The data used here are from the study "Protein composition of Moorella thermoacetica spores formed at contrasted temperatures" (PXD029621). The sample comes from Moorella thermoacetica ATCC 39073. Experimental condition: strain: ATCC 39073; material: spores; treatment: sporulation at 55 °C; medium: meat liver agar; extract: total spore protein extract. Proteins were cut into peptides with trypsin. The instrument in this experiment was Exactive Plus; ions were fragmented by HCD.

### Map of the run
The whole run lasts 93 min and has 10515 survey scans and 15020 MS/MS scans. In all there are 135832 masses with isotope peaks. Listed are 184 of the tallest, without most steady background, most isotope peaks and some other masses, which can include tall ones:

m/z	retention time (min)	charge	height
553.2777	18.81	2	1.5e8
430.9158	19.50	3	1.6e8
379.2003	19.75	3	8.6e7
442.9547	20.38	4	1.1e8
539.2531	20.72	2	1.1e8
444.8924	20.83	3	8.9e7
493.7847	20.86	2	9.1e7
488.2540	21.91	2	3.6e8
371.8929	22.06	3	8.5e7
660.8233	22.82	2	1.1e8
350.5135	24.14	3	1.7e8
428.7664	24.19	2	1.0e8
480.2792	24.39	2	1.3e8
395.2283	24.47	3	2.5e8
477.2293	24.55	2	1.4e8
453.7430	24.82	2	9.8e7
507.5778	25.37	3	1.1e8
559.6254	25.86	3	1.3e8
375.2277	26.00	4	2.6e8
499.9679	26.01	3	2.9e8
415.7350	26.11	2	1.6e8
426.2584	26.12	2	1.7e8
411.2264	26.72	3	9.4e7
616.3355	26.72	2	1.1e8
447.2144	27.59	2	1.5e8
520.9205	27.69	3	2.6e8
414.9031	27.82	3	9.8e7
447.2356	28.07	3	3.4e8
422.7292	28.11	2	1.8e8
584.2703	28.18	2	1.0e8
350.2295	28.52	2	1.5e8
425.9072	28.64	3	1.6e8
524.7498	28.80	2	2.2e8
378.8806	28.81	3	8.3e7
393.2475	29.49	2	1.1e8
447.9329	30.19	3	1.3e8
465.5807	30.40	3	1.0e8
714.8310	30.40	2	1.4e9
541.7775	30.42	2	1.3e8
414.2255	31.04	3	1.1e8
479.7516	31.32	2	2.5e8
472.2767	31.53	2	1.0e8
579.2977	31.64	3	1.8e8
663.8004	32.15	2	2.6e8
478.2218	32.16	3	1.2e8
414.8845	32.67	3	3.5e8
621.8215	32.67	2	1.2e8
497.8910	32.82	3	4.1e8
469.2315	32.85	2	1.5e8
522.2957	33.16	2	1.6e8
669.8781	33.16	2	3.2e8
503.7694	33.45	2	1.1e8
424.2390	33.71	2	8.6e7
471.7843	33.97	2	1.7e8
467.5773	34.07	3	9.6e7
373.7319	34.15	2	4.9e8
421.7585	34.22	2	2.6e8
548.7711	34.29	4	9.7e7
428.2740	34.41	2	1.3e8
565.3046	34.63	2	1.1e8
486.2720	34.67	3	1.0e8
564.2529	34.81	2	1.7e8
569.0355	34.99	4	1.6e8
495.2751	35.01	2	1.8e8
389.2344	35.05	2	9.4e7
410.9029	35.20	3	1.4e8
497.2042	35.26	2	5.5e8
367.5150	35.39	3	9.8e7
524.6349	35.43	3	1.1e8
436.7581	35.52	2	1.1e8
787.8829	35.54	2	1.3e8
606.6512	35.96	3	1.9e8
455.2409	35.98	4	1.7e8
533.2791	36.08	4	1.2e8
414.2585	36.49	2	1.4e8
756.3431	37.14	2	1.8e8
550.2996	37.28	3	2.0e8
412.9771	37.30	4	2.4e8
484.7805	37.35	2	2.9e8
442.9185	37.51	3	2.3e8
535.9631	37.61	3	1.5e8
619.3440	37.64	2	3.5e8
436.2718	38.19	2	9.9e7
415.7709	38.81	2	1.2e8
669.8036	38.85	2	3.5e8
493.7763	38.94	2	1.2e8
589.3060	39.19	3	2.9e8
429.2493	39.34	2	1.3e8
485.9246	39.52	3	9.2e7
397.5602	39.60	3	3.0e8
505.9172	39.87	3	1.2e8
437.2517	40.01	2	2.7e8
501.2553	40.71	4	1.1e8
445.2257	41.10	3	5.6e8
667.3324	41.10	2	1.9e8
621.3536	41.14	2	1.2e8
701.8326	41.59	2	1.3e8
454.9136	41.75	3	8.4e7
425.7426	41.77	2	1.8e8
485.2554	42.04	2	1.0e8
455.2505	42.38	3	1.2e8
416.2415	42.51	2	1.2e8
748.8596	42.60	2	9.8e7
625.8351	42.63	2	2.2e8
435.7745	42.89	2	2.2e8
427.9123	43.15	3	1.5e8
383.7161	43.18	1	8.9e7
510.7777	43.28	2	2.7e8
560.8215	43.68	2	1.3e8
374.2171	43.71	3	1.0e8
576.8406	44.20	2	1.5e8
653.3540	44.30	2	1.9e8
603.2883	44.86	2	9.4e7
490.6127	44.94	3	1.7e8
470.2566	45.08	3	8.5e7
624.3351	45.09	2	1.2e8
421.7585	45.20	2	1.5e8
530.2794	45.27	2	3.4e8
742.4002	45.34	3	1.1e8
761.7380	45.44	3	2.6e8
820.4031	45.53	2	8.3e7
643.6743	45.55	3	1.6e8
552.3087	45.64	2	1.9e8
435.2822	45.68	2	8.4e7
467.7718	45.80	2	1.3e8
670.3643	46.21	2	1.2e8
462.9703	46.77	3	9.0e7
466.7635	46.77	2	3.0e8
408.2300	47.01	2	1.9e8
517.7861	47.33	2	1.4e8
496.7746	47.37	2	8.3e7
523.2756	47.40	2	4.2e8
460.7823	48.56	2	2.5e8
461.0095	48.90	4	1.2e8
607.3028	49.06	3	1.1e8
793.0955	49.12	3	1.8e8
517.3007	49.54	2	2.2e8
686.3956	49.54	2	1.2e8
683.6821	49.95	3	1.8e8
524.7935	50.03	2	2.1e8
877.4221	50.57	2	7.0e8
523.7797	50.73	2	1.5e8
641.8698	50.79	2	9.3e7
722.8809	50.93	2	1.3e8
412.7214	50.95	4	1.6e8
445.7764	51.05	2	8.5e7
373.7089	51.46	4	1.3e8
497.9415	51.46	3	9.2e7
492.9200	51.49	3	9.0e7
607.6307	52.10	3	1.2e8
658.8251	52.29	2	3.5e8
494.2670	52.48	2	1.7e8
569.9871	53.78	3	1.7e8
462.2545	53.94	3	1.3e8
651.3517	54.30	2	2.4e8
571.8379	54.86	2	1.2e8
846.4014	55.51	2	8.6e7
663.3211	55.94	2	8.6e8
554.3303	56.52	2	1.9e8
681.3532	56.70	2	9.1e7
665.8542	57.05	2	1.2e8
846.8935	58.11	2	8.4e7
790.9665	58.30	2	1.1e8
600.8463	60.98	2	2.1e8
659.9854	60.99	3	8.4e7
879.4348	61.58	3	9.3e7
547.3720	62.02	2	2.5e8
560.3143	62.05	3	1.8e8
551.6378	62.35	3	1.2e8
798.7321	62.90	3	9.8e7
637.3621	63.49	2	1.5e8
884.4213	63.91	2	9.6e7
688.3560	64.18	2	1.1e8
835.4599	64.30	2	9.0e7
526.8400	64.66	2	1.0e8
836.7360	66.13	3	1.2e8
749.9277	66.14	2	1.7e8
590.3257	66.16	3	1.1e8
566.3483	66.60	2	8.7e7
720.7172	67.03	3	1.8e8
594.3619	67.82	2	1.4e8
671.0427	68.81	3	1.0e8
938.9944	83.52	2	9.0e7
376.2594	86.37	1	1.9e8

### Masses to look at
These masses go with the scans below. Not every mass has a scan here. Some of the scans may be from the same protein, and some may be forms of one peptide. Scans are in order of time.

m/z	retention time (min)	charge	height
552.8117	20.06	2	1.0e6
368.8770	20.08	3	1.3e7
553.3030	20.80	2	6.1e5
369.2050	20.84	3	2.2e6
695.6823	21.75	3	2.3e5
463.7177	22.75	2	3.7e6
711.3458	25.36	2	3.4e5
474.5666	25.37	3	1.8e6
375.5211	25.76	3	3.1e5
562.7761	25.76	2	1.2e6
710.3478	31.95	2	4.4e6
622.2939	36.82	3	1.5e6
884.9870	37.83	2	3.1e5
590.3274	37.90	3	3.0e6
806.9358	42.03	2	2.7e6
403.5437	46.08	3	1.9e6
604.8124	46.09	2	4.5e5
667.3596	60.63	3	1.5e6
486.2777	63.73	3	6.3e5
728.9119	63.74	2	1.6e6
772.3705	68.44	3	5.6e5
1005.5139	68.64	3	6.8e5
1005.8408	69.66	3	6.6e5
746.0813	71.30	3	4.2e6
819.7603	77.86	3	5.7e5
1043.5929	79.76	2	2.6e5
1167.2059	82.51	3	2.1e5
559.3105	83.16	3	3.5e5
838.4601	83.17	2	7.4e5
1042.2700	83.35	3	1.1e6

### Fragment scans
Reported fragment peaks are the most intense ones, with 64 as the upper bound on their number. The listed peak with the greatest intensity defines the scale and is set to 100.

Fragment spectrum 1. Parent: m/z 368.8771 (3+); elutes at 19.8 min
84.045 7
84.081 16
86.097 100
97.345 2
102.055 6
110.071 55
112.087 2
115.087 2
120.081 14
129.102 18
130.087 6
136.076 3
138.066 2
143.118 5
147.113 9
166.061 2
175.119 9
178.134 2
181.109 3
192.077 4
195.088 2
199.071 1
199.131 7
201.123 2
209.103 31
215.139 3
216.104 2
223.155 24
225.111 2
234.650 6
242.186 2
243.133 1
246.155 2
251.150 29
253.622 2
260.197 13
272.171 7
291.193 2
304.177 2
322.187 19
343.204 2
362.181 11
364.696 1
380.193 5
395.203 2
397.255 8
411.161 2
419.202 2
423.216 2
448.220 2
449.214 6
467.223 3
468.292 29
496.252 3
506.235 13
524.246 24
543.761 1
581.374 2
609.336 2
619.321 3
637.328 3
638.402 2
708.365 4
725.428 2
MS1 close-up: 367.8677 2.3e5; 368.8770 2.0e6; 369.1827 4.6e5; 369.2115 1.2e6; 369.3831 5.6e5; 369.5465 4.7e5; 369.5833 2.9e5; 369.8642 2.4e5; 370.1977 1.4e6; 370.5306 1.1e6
Matched peaks: {"147.11": "y1", "260.20": "y2", "397.26": "y3", "199.13": "y3^2", "468.29": "y4", "234.65": "y4^2", "581.37": "y5", "291.19": "y5^2", "638.40": "y6", "725.43": "y7", "251.15": "b2", "380.19": "b3", "467.22": "b4", "524.25": "b5", "637.33": "b6", "708.37": "b7", "423.22": "b8^2", "129.10": "y1-H2O", "130.09": "y1-NH3", "242.19": "y2-H2O", "362.18": "b3-H2O", "449.21": "b4-H2O", "225.11": "b4-H2O^2", "506.24": "b5-H2O", "253.62": "b5-H2O^2", "619.32": "b6-H2O", "223.16": "a2", "496.25": "a5", "609.34": "a6", "181.11": "int(AH-CO)", "209.10": "int(AH)", "215.14": "int(IE-CO)", "243.13": "int(IE)", "322.19": "int(IAH)", "84.05": "immonium E-H2O", "84.08": "immonium K-NH3", "86.10": "immonium L/I", "102.06": "immonium E", "110.07": "immonium H"}
Call: HIESGIAHIK, confident, 99%

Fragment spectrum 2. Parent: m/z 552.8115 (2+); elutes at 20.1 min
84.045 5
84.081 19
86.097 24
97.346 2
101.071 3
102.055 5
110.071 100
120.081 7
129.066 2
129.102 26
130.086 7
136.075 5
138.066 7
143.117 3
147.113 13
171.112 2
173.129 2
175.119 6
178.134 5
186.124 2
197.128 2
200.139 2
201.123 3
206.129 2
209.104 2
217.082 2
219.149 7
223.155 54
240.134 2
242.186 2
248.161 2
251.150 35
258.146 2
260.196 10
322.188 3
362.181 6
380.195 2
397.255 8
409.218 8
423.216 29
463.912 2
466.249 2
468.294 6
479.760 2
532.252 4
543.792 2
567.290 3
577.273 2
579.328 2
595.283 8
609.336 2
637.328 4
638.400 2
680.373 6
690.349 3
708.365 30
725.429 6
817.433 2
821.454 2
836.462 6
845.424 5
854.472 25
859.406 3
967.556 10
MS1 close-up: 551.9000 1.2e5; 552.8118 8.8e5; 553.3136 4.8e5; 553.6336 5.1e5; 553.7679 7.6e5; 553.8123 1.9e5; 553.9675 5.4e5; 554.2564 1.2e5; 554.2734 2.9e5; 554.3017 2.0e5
Same neutral mass as scan 1, in a different charge state and at about the same time. The peaks in common include that scan's b7, b8^2, y1, y2, y3, y4, y6 and y7.
Matched peaks: {"147.11": "y1", "260.20": "y2", "397.26": "y3", "468.29": "y4", "638.40": "y6", "725.43": "y7", "854.47": "y8", "967.56": "y9", "251.15": "b2", "380.20": "b3", "637.33": "b6", "708.37": "b7", "845.42": "b8", "423.22": "b8^2", "479.76": "b9^2", "129.10": "y1-H2O", "130.09": "y1-NH3", "242.19": "y2-H2O", "836.46": "y8-H2O", "362.18": "b3-H2O", "690.35": "b7-H2O", "223.16": "a2", "609.34": "a6", "680.37": "a7", "817.43": "a8", "143.12": "int(GI-CO)", "171.11": "int(GI)", "209.10": "int(AH)", "217.08": "int(ES)", "240.13": "int(SGI-H2O)", "258.15": "int(SGI)", "322.19": "int(IAH)", "84.05": "immonium E-H2O", "84.08": "immonium K-NH3", "86.10": "immonium L/I", "102.06": "immonium E", "110.07": "immonium H"}
Call: HIESGIAHIK, confident, 99%

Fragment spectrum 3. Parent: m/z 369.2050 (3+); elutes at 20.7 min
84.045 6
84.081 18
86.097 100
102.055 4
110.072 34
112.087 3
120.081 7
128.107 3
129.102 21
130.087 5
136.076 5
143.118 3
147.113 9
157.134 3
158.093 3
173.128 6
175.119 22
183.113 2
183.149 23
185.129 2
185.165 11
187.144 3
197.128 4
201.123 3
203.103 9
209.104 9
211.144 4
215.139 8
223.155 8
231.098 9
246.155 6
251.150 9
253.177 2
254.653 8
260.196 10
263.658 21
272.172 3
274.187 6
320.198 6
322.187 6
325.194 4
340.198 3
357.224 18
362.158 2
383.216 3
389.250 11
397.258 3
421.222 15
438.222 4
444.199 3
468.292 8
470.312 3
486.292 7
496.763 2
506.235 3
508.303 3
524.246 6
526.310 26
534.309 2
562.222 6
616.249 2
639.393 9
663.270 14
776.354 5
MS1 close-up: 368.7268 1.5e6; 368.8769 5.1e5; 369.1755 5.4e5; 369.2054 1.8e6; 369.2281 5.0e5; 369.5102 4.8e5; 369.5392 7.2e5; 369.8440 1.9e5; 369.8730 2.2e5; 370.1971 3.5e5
Matched peaks: {"175.12": "y1", "274.19": "y2", "421.22": "y3", "534.31": "y4", "496.76": "y8^2", "158.09": "y1-NH3", "357.22": "y3-CH4SO", "470.31": "y4-CH4SO", "84.08": "immonium K-NH3", "86.10": "immonium L/I", "112.09": "immonium R-NH3"}
Call: IKDNTLM[Oxidation]VR, confident, 99%

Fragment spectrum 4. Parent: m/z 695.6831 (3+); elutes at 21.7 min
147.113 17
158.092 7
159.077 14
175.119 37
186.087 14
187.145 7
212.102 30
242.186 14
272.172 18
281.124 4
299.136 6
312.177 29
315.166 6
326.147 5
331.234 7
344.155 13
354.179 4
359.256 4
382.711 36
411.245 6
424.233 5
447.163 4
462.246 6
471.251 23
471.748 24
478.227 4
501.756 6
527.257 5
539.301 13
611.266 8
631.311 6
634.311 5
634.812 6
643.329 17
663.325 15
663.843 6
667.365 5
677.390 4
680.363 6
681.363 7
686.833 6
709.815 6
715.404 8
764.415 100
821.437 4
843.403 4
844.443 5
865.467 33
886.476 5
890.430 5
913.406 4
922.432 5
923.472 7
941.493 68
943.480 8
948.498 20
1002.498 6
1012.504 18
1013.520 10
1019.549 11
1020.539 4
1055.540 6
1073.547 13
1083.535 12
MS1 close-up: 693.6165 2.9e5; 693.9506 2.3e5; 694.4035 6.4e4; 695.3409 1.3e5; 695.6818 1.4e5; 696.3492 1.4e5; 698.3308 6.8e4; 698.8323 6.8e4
Matched peaks: {"175.12": "y1", "312.18": "y2", "411.25": "y3", "539.30": "y4", "667.37": "y5", "764.42": "y6", "382.71": "y6^2", "865.47": "y7", "1012.50": "y8", "1083.54": "y9", "634.81": "y11^2", "843.40": "y15^2", "922.43": "y17^2", "242.19": "b2", "1002.50": "b10", "501.76": "b10^2", "1073.55": "b11", "158.09": "y1-NH3", "424.23": "y7-H2O^2", "948.50": "y8-CH4SO", "890.43": "y17-CH4SO^2", "1055.54": "b11-H2O", "159.08": "int(GT)", "186.09": "int(NA)", "315.17": "int(GTGV)", "354.18": "int(PQQ)", "447.16": "int(TC[Carbamidomethyl]NA)"}
Call: LKGTGVTC[Carbamidomethyl]NAAM[Oxidation]TPQQVHR, confident, 99%

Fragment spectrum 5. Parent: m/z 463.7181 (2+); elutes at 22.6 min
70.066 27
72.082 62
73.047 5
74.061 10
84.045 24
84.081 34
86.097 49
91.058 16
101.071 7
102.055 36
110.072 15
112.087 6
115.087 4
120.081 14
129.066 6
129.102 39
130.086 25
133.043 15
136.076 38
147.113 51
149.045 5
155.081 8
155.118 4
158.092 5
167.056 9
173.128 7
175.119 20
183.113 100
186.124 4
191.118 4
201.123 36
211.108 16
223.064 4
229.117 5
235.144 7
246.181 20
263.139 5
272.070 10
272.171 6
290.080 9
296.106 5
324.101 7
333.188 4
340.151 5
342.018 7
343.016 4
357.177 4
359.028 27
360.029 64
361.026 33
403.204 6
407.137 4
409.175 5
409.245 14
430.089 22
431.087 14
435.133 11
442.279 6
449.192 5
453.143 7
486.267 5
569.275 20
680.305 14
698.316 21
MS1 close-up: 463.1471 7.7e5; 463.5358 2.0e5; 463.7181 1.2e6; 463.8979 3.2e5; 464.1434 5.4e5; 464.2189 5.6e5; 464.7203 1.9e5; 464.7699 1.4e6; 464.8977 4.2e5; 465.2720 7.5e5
Matched peaks: {"147.11": "y1", "246.18": "y2", "409.25": "y3", "569.28": "y4", "698.32": "y5", "229.12": "b2", "129.10": "y1-H2O", "130.09": "y1-NH3", "680.31": "y5-H2O", "211.11": "b2-H2O", "340.15": "b3-H2O", "102.06": "a1", "201.12": "a2", "435.13": "int(EC[Carbamidomethyl]Y-H2O)", "453.14": "int(EC[Carbamidomethyl]Y)", "72.08": "immonium V", "84.05": "immonium E-H2O", "84.08": "immonium K-NH3", "133.04": "immonium C(cam)", "136.08": "immonium Y"}
Call: EVEC[Carbamidomethyl]YVK, confident, 99%

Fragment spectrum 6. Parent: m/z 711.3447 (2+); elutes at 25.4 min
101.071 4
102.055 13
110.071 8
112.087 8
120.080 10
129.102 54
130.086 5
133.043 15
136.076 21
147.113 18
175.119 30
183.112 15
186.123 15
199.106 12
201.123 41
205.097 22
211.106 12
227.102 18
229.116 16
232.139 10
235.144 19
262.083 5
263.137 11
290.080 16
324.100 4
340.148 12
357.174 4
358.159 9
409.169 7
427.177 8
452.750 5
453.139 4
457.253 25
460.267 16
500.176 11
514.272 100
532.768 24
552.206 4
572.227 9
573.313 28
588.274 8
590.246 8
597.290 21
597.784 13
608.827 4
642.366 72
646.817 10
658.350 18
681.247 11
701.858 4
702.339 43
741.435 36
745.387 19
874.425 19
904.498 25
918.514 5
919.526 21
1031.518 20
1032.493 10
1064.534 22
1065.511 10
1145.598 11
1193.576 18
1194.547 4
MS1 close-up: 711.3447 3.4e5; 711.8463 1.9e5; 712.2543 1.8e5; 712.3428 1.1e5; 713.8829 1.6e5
Compared with scan 5, the neutral mass is about 495.25 Da heavier. The peaks in common include that scan's b2. Moved by the same mass: that scan's y1 to 642.37 (y7 here), y2 to 741.44 (y8 here), y3 to 904.50 (y9 here), y4 to 1064.53 (y10 here), y5 to 1193.58 (y11 here).
Matched peaks: {"175.12": "y1", "232.14": "y2", "457.25": "y5", "514.27": "y6", "642.37": "y7", "741.44": "y8", "904.50": "y9", "452.75": "y9^2", "1064.53": "y10", "532.77": "y10^2", "1193.58": "y11", "597.29": "y11^2", "646.82": "y12^2", "229.12": "b2", "358.16": "b3", "681.25": "b5", "588.27": "y11-H2O^2", "211.11": "b2-H2O", "340.15": "b3-H2O", "500.18": "b4-H2O", "102.06": "a1", "201.12": "a2", "702.34": "precursor-H2O^2", "186.12": "int(KG)", "235.14": "int(YV-CO)", "262.08": "int(EC[Carbamidomethyl]-CO)", "263.14": "int(YV)", "290.08": "int(EC[Carbamidomethyl])", "324.10": "int(C[Carbamidomethyl]Y)", "112.09": "immonium R-NH3", "133.04": "immonium C(cam)", "136.08": "immonium Y"}
Call: EVEC[Carbamidomethyl]YVKGPGAGR, confident, 99%

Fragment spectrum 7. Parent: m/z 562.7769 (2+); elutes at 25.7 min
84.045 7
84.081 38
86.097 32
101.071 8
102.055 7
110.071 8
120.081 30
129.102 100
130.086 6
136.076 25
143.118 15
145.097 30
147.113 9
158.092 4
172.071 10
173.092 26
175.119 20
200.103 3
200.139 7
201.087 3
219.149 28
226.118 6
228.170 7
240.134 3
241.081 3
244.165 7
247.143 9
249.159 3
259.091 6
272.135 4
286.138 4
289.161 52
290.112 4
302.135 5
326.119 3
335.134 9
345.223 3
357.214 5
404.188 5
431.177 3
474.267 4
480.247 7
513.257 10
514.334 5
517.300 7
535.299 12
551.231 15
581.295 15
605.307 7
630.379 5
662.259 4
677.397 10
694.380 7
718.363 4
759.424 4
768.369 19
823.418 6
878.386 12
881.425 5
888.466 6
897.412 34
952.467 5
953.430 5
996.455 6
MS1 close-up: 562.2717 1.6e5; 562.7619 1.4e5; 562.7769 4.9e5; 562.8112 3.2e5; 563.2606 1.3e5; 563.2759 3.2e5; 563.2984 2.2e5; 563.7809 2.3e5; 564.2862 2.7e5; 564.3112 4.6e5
Matched peaks: {"147.11": "y1", "480.25": "y4", "581.30": "y5", "694.38": "y6", "823.42": "y7", "952.47": "y8", "173.09": "b2", "302.14": "b3", "431.18": "b4", "129.10": "y1-H2O", "130.09": "y1-NH3", "517.30": "y5-CH4SO", "630.38": "y6-CH4SO", "759.42": "y7-CH4SO", "888.47": "y8-CH4SO", "145.10": "a2", "84.05": "immonium E-H2O", "84.08": "immonium K-NH3", "86.10": "immonium L/I", "102.06": "immonium E"}
Call: TAEEITSM[Oxidation]VK, confident, 99%
Apparently also in the isolation window: VKEYMEVAR (2+, m/z 562.79): y1 175.12, b2 228.17, y3 345.22, b3 357.21, y4 474.27, y5 605.31, y6 768.37, y7 897.41

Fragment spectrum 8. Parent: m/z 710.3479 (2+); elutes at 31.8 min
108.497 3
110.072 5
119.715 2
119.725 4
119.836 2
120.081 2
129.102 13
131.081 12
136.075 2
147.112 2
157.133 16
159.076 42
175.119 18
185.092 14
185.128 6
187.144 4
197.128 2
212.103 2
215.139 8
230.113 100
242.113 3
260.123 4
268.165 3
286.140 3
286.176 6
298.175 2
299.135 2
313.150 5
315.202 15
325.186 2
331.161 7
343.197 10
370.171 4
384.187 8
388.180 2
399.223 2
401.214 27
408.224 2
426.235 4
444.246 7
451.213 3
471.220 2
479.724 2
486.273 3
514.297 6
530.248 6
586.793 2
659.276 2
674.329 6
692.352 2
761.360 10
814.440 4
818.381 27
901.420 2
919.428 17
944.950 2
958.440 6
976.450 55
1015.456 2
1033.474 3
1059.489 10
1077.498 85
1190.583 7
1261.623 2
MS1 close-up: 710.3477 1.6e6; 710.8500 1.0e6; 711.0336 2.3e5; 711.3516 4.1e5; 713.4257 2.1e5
Matched peaks: {"175.12": "y1", "401.21": "y3", "514.30": "y4", "674.33": "y5", "761.36": "y6", "818.38": "y7", "919.43": "y8", "976.45": "y9", "1077.50": "y10", "1190.58": "y11", "1261.62": "y12", "159.08": "b2", "230.11": "b3", "343.20": "b4", "444.25": "b5", "384.19": "y3-NH3", "901.42": "y8-H2O", "451.21": "y8-H2O^2", "958.44": "y9-H2O", "479.72": "y9-H2O^2", "1059.49": "y10-H2O", "530.25": "y10-H2O^2", "586.79": "y11-H2O^2", "212.10": "b3-H2O", "325.19": "b4-H2O", "426.24": "b5-H2O", "131.08": "a2", "315.20": "a4", "157.13": "int(AI-CO)", "185.13": "int(AI)", "187.14": "int(IT-CO)", "197.13": "int(IT-H2O)", "215.14": "int(IT)", "242.11": "int(TGT-H2O)", "260.12": "int(TGT)", "268.17": "int(AIT-H2O)", "286.18": "int(AIT)"}
Call: SAAITGTGSC[Carbamidomethyl]LPER, confident, 99%

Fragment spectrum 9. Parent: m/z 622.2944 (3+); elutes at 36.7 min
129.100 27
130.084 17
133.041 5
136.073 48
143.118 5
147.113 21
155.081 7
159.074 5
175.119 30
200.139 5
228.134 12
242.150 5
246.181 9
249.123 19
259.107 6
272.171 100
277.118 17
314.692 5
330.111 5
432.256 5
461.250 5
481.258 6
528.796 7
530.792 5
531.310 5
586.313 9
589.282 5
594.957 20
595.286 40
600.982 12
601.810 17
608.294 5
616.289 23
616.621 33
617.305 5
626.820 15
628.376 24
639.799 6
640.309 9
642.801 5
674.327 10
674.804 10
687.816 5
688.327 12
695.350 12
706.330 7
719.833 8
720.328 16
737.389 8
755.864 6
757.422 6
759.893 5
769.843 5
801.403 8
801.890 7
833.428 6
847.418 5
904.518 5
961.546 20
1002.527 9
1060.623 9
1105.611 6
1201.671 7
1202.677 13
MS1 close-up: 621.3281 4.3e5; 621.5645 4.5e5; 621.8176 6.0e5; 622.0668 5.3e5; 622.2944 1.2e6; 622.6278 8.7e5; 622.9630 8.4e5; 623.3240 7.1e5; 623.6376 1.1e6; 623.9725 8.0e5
Matched peaks: {"147.11": "y1", "246.18": "y2", "626.82": "y10^2", "695.35": "y11^2", "130.08": "y1-NH3", "330.11": "b3-NH3", "639.80": "b11-H2O^2", "616.29": "precursor-H2O^3", "616.62": "precursor-NH3^3", "136.07": "immonium Y"}
Call: QAM[Oxidation]EHGLREVEC[Carbamidomethyl]YVK, leaning, 75% or none of these, doubtful, 25%

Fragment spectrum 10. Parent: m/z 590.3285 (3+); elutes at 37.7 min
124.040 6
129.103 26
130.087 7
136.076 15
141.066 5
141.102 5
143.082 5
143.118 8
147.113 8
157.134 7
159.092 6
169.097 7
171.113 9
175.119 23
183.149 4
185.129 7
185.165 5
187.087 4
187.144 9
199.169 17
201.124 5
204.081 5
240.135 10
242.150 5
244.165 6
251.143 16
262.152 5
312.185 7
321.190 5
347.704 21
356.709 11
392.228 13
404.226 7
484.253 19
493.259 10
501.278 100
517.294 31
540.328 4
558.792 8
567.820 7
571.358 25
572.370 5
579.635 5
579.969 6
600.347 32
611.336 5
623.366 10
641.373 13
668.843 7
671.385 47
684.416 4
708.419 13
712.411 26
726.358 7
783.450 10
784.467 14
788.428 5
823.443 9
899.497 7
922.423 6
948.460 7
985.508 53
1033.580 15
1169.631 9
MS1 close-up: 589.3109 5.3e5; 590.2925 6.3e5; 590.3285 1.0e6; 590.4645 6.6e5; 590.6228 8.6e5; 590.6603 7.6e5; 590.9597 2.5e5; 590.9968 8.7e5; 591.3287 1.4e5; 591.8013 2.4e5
Matched peaks: {"175.12": "y1", "262.15": "y2", "404.23": "y4", "501.28": "y5", "251.14": "y5^2", "600.35": "y6", "671.39": "y7", "784.47": "y8", "899.50": "y9", "540.33": "b6", "641.37": "b7", "321.19": "b7^2", "712.41": "b8", "356.71": "b8^2", "783.45": "b9", "392.23": "b9^2", "985.51": "b11", "493.26": "b11^2", "1169.63": "b13", "484.25": "y5-NH3", "623.37": "b7-H2O", "312.19": "b7-H2O^2", "347.70": "b8-H2O^2", "684.42": "a8", "141.10": "int(PA-CO)", "143.08": "int(AA)", "143.12": "int(AV-CO)", "157.13": "int(LA-CO)", "169.10": "int(PA)", "171.11": "int(AV)", "185.13": "int(LA)", "240.14": "int(PAA)"}
Call: RLAAAGTAASDLAVPAASR, confident, 99%

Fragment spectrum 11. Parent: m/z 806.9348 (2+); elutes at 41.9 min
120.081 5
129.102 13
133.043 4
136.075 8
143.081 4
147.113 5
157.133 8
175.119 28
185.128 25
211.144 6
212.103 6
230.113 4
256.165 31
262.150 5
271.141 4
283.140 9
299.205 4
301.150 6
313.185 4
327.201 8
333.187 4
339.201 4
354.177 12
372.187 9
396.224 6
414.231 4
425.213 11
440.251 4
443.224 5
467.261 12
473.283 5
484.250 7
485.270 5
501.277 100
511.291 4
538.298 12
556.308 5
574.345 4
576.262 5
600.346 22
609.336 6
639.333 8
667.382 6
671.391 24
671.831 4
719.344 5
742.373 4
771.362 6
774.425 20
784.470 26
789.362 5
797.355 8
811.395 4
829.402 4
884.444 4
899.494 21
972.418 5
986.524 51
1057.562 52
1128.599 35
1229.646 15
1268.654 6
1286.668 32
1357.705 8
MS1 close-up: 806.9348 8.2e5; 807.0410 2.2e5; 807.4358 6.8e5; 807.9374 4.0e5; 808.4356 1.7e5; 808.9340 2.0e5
Against scan 10, this peptide measures about 156.11 Da lighter. Shared peaks include scan 10's y1, y2, y5, y6, y8 and y9. Moved by the same mass: scan 10's b7 to 485.27 (b6 here), b8 to 556.31 (b7 here), b11 to 829.40 (b10 here).
Matched peaks: {"175.12": "y1", "262.15": "y2", "333.19": "y3", "501.28": "y5", "600.35": "y6", "784.47": "y8", "899.49": "y9", "986.52": "y10", "1057.56": "y11", "1128.60": "y12", "1229.65": "y13", "1286.67": "y14", "1357.71": "y15", "185.13": "b2", "256.17": "b3", "327.20": "b4", "485.27": "b6", "556.31": "b7", "829.40": "b10", "484.25": "y5-NH3", "1268.65": "y14-H2O", "467.26": "b6-H2O", "538.30": "b7-H2O", "609.34": "b8-H2O", "811.40": "b10-H2O", "157.13": "a2", "299.21": "a4", "143.08": "int(AA)", "212.10": "int(AGT-H2O)", "230.11": "int(AGT)", "271.14": "int(AAAG)", "301.15": "int(AAGT)", "339.20": "int(AVPA)"}
Call: LAAAGTAASDLAVPAASR, confident, 99%

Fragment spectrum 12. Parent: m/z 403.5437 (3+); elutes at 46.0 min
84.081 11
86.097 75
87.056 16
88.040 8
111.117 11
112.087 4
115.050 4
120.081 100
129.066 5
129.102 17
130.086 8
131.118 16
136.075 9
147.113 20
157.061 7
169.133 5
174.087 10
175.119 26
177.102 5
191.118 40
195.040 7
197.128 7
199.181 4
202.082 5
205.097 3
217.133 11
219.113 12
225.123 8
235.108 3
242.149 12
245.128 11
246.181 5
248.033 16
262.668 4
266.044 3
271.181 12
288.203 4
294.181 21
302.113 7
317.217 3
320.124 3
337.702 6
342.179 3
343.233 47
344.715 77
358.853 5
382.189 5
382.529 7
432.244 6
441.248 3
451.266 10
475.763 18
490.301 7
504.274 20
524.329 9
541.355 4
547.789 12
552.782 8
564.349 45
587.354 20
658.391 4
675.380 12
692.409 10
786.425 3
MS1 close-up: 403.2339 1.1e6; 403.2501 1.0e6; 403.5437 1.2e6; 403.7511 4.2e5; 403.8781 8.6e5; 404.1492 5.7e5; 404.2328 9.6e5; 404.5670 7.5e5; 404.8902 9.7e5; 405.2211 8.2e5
Matched peaks: {"175.12": "y1", "541.36": "y4", "271.18": "y4^2", "344.72": "y5^2", "475.76": "y7^2", "504.27": "y8^2", "547.79": "y9^2", "202.08": "b2", "524.33": "y4-NH3", "262.67": "y4-NH3^2", "786.43": "y6-NH3", "87.06": "a1", "174.09": "a2", "177.10": "int(GF-CO)", "205.10": "int(GF)", "217.13": "int(FP-CO)", "245.13": "int(FP)", "320.12": "int(GFD)", "86.10": "immonium L/I", "88.04": "immonium D", "112.09": "immonium R-NH3", "120.08": "immonium F"}
Call: NSGFDFPLRR, confident, 99%

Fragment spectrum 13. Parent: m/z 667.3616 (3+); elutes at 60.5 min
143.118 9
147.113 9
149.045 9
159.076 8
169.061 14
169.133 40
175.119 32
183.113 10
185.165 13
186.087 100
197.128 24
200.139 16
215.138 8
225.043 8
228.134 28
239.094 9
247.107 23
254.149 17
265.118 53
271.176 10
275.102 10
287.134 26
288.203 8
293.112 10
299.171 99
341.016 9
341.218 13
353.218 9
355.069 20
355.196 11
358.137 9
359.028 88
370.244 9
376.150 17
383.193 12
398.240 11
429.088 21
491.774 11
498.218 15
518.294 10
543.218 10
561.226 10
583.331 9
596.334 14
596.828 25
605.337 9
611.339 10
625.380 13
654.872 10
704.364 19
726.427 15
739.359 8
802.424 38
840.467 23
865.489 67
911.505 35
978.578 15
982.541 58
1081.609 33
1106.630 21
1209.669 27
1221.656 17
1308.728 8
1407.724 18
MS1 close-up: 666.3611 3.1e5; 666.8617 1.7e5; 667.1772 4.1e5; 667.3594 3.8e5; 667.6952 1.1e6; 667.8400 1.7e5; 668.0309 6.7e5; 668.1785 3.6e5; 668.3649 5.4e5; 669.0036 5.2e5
Matched peaks: {"175.12": "y1", "288.20": "y2", "625.38": "y5", "726.43": "y6", "840.47": "y7", "911.51": "y8", "982.54": "y9", "491.77": "y9^2", "1081.61": "y10", "1209.67": "y11", "605.34": "y11^2", "1308.73": "y12", "654.87": "y12^2", "293.11": "b2", "271.18": "y2-NH3", "596.33": "y11-H2O^2", "596.83": "y11-NH3^2", "275.10": "b2-H2O", "376.15": "b3-H2O", "561.23": "b5-H2O", "265.12": "a2", "287.13": "int(TGQ)", "299.17": "int(GQL)", "341.22": "int(QLV)", "398.24": "int(GQLV)"}
Call: EYTGQLVQVAANTSHLLR, fairly confident, 90%

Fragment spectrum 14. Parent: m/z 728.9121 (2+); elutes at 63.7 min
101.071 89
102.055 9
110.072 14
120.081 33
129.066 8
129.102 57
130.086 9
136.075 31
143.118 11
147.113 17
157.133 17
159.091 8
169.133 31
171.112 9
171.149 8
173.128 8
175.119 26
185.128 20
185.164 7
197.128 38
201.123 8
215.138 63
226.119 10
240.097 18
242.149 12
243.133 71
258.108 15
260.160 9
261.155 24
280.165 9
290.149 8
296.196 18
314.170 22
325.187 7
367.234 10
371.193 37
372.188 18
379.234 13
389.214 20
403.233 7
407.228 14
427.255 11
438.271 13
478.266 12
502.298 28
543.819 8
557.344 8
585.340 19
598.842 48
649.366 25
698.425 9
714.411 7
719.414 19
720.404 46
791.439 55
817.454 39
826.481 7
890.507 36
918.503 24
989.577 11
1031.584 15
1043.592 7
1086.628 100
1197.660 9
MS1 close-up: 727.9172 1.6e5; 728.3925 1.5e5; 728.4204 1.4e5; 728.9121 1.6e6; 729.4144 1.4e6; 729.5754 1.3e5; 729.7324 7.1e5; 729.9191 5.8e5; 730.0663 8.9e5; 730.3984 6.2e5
Matched peaks: {"147.11": "y1", "261.16": "y2", "389.21": "y3", "502.30": "y4", "649.37": "y5", "720.40": "y6", "791.44": "y7", "890.51": "y8", "989.58": "y9", "1086.63": "y10", "543.82": "y10^2", "243.13": "b2", "371.19": "b3", "129.10": "y1-H2O", "130.09": "y1-NH3", "372.19": "y3-NH3", "1197.66": "y11-NH3", "719.41": "b7-H2O", "215.14": "a2", "143.12": "int(VA-CO)", "169.13": "int(PV-CO)", "171.11": "int(VA)", "197.13": "int(PV)", "226.12": "int(QP)", "240.10": "int(EQ-H2O)", "242.15": "int(LQ)", "258.11": "int(EQ)", "290.15": "int(AAF)", "296.20": "int(PVV)", "325.19": "int(QPV)", "367.23": "int(PVVA)", "403.23": "int(AAFL)", "438.27": "int(PVVAA)", "585.34": "int(PVVAAF)", "101.07": "immonium Q", "102.06": "immonium E", "120.08": "immonium F"}
Call: LEQPVVAAFLQNK, confident, 99%

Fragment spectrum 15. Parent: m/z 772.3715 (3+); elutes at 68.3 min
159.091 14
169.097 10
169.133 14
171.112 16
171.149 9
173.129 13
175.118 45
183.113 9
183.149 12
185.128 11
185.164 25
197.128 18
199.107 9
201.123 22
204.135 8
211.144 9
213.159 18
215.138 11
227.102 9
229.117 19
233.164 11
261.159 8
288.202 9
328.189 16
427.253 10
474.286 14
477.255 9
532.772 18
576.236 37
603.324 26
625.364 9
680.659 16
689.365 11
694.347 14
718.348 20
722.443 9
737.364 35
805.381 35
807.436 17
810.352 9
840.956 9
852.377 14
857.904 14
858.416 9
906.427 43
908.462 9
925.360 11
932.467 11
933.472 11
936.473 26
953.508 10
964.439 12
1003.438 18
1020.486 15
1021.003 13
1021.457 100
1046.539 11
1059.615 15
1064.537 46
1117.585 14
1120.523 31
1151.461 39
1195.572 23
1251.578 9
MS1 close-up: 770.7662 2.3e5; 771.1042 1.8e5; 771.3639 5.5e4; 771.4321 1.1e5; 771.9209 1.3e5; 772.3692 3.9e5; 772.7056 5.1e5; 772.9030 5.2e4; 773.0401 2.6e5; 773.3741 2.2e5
Matched peaks: {"175.12": "y1", "288.20": "y2", "474.29": "y3", "603.32": "y4", "718.35": "y5", "805.38": "y6", "906.43": "y7", "1021.46": "y8", "1120.52": "y9", "1251.58": "y10", "213.16": "b2", "694.35": "b6", "807.44": "b7", "936.47": "b8", "1064.54": "b9", "532.77": "b9^2", "1195.57": "b10", "1003.44": "y8-H2O", "1046.54": "b9-H2O", "185.16": "a2", "197.13": "int(LT-H2O)", "215.14": "int(LT)", "159.09": "immonium W"}
Call: VLTNHELEQMVDTSDEWIR, confident, 99%

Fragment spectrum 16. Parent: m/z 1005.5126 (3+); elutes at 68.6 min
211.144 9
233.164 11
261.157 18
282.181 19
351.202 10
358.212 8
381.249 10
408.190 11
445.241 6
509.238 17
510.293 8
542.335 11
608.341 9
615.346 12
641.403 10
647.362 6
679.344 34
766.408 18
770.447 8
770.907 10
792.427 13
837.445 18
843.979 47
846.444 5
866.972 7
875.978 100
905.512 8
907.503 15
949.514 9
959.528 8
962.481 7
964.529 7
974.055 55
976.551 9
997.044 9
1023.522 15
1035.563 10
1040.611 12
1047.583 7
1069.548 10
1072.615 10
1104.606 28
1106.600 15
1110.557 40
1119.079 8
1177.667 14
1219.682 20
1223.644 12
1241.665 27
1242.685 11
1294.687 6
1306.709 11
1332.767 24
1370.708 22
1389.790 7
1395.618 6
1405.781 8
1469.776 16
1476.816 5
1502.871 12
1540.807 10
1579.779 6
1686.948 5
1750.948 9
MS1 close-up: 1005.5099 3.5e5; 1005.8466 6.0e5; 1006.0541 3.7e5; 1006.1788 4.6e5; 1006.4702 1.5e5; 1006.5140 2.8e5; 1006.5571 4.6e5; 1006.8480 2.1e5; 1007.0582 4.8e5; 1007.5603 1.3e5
Matched peaks: {"351.20": "y3", "608.34": "y6", "766.41": "y8", "837.45": "y9", "1023.52": "y10", "1110.56": "y11", "1223.64": "y12", "1294.69": "y13", "1579.78": "y16", "962.48": "y19^2", "1069.55": "y21^2", "1119.08": "y22^2"}
Call: STFNNTLVTITDKNGNAISWASAGTVGFK, fairly confident, 90%
Apparently also in the isolation window: LFPLAVEHGAALIGLTM[Oxidation]NK (2+, m/z 1006.06): b2 261.16, b3 358.21, y3 408.19, y4 509.24, b5 542.34, b6 641.40, y6 679.34, b7 770.45, y7 792.43, y8 905.51, b8 907.50, b9 964.53, y9 976.55, b10 1035.56, y10 1047.58, y11 1104.61, b11 1106.60, b12 1219.68, y12 1241.67, b13 1332.77, y13 1370.71, b14 1389.79, y14 1469.78, b15 1502.87, y15 1540.81, b17 1750.95

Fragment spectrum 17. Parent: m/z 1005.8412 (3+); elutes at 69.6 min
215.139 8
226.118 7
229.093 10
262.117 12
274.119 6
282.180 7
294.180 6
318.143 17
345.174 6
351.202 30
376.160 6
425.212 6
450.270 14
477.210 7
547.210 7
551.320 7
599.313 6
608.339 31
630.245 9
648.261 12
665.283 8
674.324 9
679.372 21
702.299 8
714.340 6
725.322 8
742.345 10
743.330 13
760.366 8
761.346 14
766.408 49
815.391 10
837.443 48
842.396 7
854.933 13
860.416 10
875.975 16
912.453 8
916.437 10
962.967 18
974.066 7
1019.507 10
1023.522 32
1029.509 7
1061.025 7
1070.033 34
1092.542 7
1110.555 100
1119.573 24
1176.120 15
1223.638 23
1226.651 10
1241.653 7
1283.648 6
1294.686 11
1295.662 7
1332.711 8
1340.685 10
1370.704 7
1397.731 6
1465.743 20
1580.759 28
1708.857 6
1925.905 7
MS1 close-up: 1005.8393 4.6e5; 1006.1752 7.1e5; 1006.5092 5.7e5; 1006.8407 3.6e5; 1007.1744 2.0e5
Compared with scan 16, the neutral mass is about 0.99 Da heavier. The peaks in common include that scan's y3, y6, y8, y9, y10, y11, y12 and y13. Moved by the same mass, divided by the ion's charge: that scan's y16 to 1580.76, y19^2 to 962.97, y21^2 to 1070.03, y22^2 to 1119.57.
Matched peaks: {"294.18": "y2", "351.20": "y3", "450.27": "y4", "551.32": "y5", "608.34": "y6", "679.37": "y7", "766.41": "y8", "837.44": "y9", "1023.52": "y10", "1110.56": "y11", "1223.64": "y12", "1294.69": "y13", "1465.74": "y15", "1580.76": "y16", "1708.86": "y17", "854.93": "y17^2", "912.45": "y18^2", "962.97": "y19^2", "1019.51": "y20^2", "1070.03": "y21^2", "1119.57": "y22^2", "1176.12": "y23^2", "1226.65": "y24^2", "1340.69": "y26^2", "665.28": "b6", "1092.54": "y11-H2O", "1061.03": "y21-H2O^2", "318.14": "b3-H2O", "547.21": "b5-NH3", "648.26": "b6-NH3", "760.37": "b7-H2O", "761.35": "b7-NH3", "860.42": "b8-NH3", "215.14": "int(TL)", "229.09": "int(NN)", "262.12": "int(FN)", "274.12": "int(SW)", "345.17": "int(TDK)", "376.16": "int(FNN)", "477.21": "int(TFNN)"}
Call: STFNNTLVTITDKN[Deamidated]GNAISWASAGTVGFK, fairly confident, 95%

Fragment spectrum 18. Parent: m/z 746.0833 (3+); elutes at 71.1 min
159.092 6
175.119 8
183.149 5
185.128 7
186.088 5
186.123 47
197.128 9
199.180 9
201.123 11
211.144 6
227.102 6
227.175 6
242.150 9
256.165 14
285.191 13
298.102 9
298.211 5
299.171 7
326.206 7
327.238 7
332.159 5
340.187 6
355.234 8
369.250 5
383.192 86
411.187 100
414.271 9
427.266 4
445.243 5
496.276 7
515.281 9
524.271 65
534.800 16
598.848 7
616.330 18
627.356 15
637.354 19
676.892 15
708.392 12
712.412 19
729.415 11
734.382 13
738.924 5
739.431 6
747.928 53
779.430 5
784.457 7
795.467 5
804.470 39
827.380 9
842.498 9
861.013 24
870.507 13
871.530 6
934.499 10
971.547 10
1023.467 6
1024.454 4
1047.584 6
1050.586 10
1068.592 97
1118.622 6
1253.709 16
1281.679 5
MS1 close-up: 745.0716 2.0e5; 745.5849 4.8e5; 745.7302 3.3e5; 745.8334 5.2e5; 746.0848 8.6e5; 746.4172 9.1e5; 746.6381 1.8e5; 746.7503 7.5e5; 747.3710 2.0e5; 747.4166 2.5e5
Matched peaks: no assignments
Call: no reliable match

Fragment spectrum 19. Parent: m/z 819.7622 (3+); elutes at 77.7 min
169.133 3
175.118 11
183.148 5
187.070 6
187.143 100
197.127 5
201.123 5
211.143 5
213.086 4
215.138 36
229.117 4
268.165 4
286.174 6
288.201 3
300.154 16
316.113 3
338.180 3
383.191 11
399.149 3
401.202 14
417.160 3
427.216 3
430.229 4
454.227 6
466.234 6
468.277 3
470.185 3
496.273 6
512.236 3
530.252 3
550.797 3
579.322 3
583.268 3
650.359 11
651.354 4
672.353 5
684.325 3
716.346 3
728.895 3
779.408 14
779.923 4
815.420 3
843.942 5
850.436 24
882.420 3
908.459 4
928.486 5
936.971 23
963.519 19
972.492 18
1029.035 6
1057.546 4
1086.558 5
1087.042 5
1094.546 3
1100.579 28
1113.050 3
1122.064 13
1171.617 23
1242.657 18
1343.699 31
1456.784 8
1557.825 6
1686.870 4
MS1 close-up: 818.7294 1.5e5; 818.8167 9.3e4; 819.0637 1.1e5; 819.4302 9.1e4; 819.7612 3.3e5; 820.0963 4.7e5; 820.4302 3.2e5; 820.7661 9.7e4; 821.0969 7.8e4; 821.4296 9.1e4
Matched peaks: {"175.12": "y1", "338.18": "y2", "466.23": "y3", "579.32": "y4", "650.36": "y5", "779.41": "y6", "850.44": "y7", "963.52": "y8", "1100.58": "y9", "550.80": "y9^2", "1171.62": "y10", "1242.66": "y11", "1343.70": "y12", "672.35": "y12^2", "1456.78": "y13", "728.90": "y13^2", "1557.83": "y14", "1686.87": "y15", "843.94": "y15^2", "908.46": "y16^2", "936.97": "y17^2", "972.49": "y18^2", "1029.04": "y19^2", "1122.06": "y21^2", "215.14": "b2", "286.17": "b3", "401.20": "b4", "1113.05": "y21-H2O^2", "197.13": "b2-H2O", "268.17": "b3-H2O", "383.19": "b4-H2O", "496.27": "b5-H2O", "882.42": "b9-H2O", "187.14": "a2", "187.07": "int(AD)", "201.12": "int(DL-CO)", "229.12": "int(DL)", "300.15": "int(IAD)", "316.11": "int(GEE)", "417.16": "int(GEET)"}
Call: TIADLAGEETITAAHLAEAIQYR, confident, 99%

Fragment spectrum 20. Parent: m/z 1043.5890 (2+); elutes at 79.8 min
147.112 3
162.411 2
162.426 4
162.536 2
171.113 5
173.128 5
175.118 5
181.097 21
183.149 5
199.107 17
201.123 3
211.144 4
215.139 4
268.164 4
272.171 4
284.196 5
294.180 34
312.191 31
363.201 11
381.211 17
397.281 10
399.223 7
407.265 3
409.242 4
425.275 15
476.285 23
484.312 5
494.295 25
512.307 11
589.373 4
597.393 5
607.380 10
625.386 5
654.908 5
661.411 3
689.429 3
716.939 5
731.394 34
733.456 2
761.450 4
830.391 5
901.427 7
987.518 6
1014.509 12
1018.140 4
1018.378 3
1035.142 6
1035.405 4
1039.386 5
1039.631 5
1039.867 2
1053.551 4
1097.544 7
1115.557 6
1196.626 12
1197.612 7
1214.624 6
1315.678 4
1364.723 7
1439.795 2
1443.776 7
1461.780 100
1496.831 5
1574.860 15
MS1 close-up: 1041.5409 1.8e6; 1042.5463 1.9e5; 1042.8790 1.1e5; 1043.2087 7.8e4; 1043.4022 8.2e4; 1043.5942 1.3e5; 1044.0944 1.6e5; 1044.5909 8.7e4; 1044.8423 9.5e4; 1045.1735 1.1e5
Matched peaks: {"147.11": "y1", "1053.55": "y9", "1364.72": "y12", "1461.78": "y13", "731.39": "y13^2", "1574.86": "y14", "201.12": "b2", "399.22": "b4", "512.31": "b5", "625.39": "b6", "1443.78": "y13-H2O", "381.21": "b4-H2O", "494.30": "b5-H2O", "607.38": "b6-H2O", "173.13": "a2", "484.31": "a5", "597.39": "a6", "171.11": "int(PT-CO)", "181.10": "int(PT-H2O)", "183.15": "int(LP-CO)", "199.11": "int(PT)", "211.14": "int(LP)", "215.14": "int(TI)", "294.18": "int(LPT-H2O)", "312.19": "int(LPT)", "409.24": "int(PPLT)", "425.28": "int(LPTI)"}
Call: SLPTILPPLTYEEALTVTK, fairly confident, 90%

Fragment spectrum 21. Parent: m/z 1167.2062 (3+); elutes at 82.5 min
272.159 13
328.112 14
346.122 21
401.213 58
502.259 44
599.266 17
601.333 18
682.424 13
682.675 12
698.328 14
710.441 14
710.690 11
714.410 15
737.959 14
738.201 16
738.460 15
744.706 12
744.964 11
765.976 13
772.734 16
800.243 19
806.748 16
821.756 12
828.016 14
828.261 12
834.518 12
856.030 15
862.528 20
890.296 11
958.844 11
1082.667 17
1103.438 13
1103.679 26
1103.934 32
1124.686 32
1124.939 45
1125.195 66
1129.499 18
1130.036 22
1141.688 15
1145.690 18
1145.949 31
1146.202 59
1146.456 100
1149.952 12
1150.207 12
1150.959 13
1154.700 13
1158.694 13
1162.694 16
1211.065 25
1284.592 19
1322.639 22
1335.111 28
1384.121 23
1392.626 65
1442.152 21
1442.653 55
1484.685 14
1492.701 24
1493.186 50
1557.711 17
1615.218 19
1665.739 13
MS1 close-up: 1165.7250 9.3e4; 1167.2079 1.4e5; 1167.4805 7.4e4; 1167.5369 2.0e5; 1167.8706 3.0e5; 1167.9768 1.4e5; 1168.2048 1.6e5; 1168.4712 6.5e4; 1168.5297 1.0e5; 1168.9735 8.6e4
Matched peaks: no assignments
Call: unknown

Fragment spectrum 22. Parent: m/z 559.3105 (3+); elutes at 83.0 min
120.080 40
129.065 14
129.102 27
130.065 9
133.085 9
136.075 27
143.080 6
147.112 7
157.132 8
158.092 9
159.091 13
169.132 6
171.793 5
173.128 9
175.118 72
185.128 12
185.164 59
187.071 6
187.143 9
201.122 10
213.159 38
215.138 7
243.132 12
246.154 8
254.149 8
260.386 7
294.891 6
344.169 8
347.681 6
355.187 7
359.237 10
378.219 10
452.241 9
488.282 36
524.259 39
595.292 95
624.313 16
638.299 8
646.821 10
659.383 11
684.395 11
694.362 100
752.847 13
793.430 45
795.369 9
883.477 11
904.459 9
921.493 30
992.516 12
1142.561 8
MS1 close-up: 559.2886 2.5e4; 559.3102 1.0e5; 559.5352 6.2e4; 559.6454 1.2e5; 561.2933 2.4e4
Matched peaks: {"175.12": "y1", "524.26": "y3", "595.29": "y4", "694.36": "y5", "347.68": "y5^2", "793.43": "y6", "921.49": "y7", "992.52": "y8", "213.16": "b2", "684.40": "b7", "883.48": "b9", "158.09": "y1-NH3", "344.17": "y2-NH3", "904.46": "y7-NH3", "185.16": "a2", "143.08": "int(AA)", "157.13": "int(LA-CO)", "173.13": "int(SL-CO)", "185.13": "int(LA)", "201.12": "int(SL)", "136.08": "immonium Y", "159.09": "immonium W"}
Call: VLAAESLAQVVAYWR, confident, 99%

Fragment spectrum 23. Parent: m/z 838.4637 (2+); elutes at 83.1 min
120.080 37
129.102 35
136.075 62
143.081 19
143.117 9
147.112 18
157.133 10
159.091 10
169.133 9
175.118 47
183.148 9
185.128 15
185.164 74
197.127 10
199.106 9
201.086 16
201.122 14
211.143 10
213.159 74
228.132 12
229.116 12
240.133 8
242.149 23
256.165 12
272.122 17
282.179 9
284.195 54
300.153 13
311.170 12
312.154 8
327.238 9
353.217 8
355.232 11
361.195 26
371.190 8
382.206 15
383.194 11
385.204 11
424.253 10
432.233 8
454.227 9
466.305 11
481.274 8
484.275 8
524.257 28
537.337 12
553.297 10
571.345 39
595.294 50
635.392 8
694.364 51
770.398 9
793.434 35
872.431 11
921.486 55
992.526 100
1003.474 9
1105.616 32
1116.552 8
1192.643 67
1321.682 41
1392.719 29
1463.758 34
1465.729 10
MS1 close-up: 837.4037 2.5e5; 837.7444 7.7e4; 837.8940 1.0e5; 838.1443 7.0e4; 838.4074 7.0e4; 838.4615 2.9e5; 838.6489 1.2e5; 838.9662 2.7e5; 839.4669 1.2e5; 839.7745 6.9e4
Same neutral mass as scan 22, in a different charge state and at about the same time. Shared peaks include that scan's b2, y1, y3, y4, y5, y6, y7 and y8.
Matched peaks: {"175.12": "y1", "361.20": "y2", "524.26": "y3", "595.29": "y4", "694.36": "y5", "793.43": "y6", "921.49": "y7", "992.53": "y8", "1105.62": "y9", "1192.64": "y10", "1321.68": "y11", "1392.72": "y12", "1463.76": "y13", "213.16": "b2", "284.20": "b3", "355.23": "b4", "484.28": "b5", "553.30": "b6-H2O", "185.16": "a2", "327.24": "a4", "143.08": "int(AA)", "157.13": "int(LA-CO)", "185.13": "int(LA)", "201.09": "int(AE)", "201.12": "int(SL)", "228.13": "int(QV)", "256.17": "int(LAA)", "272.12": "int(AAE)", "385.20": "int(LAAE)", "136.08": "immonium Y", "159.09": "immonium W"}
Call: VLAAESLAQVVAYWR, confident, 99%

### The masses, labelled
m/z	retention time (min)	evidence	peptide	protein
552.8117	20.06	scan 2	HIESGIAHIK	rpsK
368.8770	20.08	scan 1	HIESGIAHIK	rpsK
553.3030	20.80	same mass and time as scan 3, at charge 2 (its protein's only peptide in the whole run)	IKDNTLM[Oxidation]VR	Protein translocase subunit yajC (Q2RHU4) (rests on one peptide)
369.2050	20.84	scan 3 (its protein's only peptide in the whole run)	IKDNTLM[Oxidation]VR	Protein translocase subunit yajC (Q2RHU4) (rests on one peptide)
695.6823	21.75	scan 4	LKGTGVTC[Carbamidomethyl]NAAM[Oxidation]TPQQVHR	Mg chelatase-related protein (Q2RJQ3)
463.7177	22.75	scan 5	EVEC[Carbamidomethyl]YVK	rpsK
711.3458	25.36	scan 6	EVEC[Carbamidomethyl]YVKGPGAGR	rpsK
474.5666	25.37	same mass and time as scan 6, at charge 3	EVEC[Carbamidomethyl]YVKGPGAGR	rpsK
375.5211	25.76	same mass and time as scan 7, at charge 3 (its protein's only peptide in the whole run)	TAEEITSM[Oxidation]VK	Uncharacterized protein (Q2RLT0) (rests on one peptide)
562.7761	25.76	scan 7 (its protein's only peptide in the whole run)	TAEEITSM[Oxidation]VK	Uncharacterized protein (Q2RLT0) (rests on one peptide)
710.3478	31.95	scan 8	SAAITGTGSC[Carbamidomethyl]LPER	fabH
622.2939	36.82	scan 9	QAM[Oxidation]EHGLREVEC[Carbamidomethyl]YVK (uncertain)	rpsK, if the peptide is right
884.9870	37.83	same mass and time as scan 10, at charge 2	RLAAAGTAASDLAVPAASR	fabH
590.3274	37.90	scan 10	RLAAAGTAASDLAVPAASR	fabH
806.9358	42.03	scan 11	LAAAGTAASDLAVPAASR	fabH
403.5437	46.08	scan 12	NSGFDFPLRR	Mg chelatase-related protein (Q2RJQ3)
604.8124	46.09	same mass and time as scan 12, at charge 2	NSGFDFPLRR	Mg chelatase-related protein (Q2RJQ3)
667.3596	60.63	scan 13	EYTGQLVQVAANTSHLLR	Signal transduction histidine kinase regulating citrate/malate metabolism (Q2RI15)
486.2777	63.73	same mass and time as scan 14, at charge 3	LEQPVVAAFLQNK	Signal transduction histidine kinase regulating citrate/malate metabolism (Q2RI15)
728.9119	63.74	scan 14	LEQPVVAAFLQNK	Signal transduction histidine kinase regulating citrate/malate metabolism (Q2RI15)
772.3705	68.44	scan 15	VLTNHELEQMVDTSDEWIR	fabH
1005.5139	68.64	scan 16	STFNNTLVTITDKNGNAISWASAGTVGFK	rpsK
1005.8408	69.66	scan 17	STFNNTLVTITDKN[Deamidated]GNAISWASAGTVGFK	rpsK
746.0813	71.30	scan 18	no label	-
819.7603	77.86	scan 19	TIADLAGEETITAAHLAEAIQYR	Mg chelatase-related protein (Q2RJQ3)
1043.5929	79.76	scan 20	SLPTILPPLTYEEALTVTK	Mg chelatase-related protein (Q2RJQ3)
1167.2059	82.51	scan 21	no label	-
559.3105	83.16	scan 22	VLAAESLAQVVAYWR	Mg chelatase-related protein (Q2RJQ3)
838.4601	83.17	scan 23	VLAAESLAQVVAYWR	Mg chelatase-related protein (Q2RJQ3)
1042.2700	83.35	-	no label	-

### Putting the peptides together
- Scans 1, 2, 5, 6, 16 and 17: 4 peptides of Small ribosomal subunit protein uS11 (rpsK, Q2RFS4). These scans cover residues 16-54 and 82-94 of its 130 residues. Scan 9 may belong here too.
- Scans 4, 12, 19, 20, 22 and 23: 5 peptides of Mg chelatase-related protein (Moth_1022, Q2RJQ3). These scans cover residues 54-63, 155-169, 232-250, 426-444 and 479-501 of its 509 residues.
- Scans 8, 10, 11 and 15: 4 peptides of Beta-ketoacyl-[acyl-carrier-protein] synthase III (fabH, Q2RJX8). These scans cover residues 7-39 and 48-66 of its 338 residues.
- Scans 13 and 14: 2 peptides of Signal transduction histidine kinase regulating citrate/malate metabolism (Moth_1622, Q2RI15). These scans cover residues 116-146 of its 275 residues.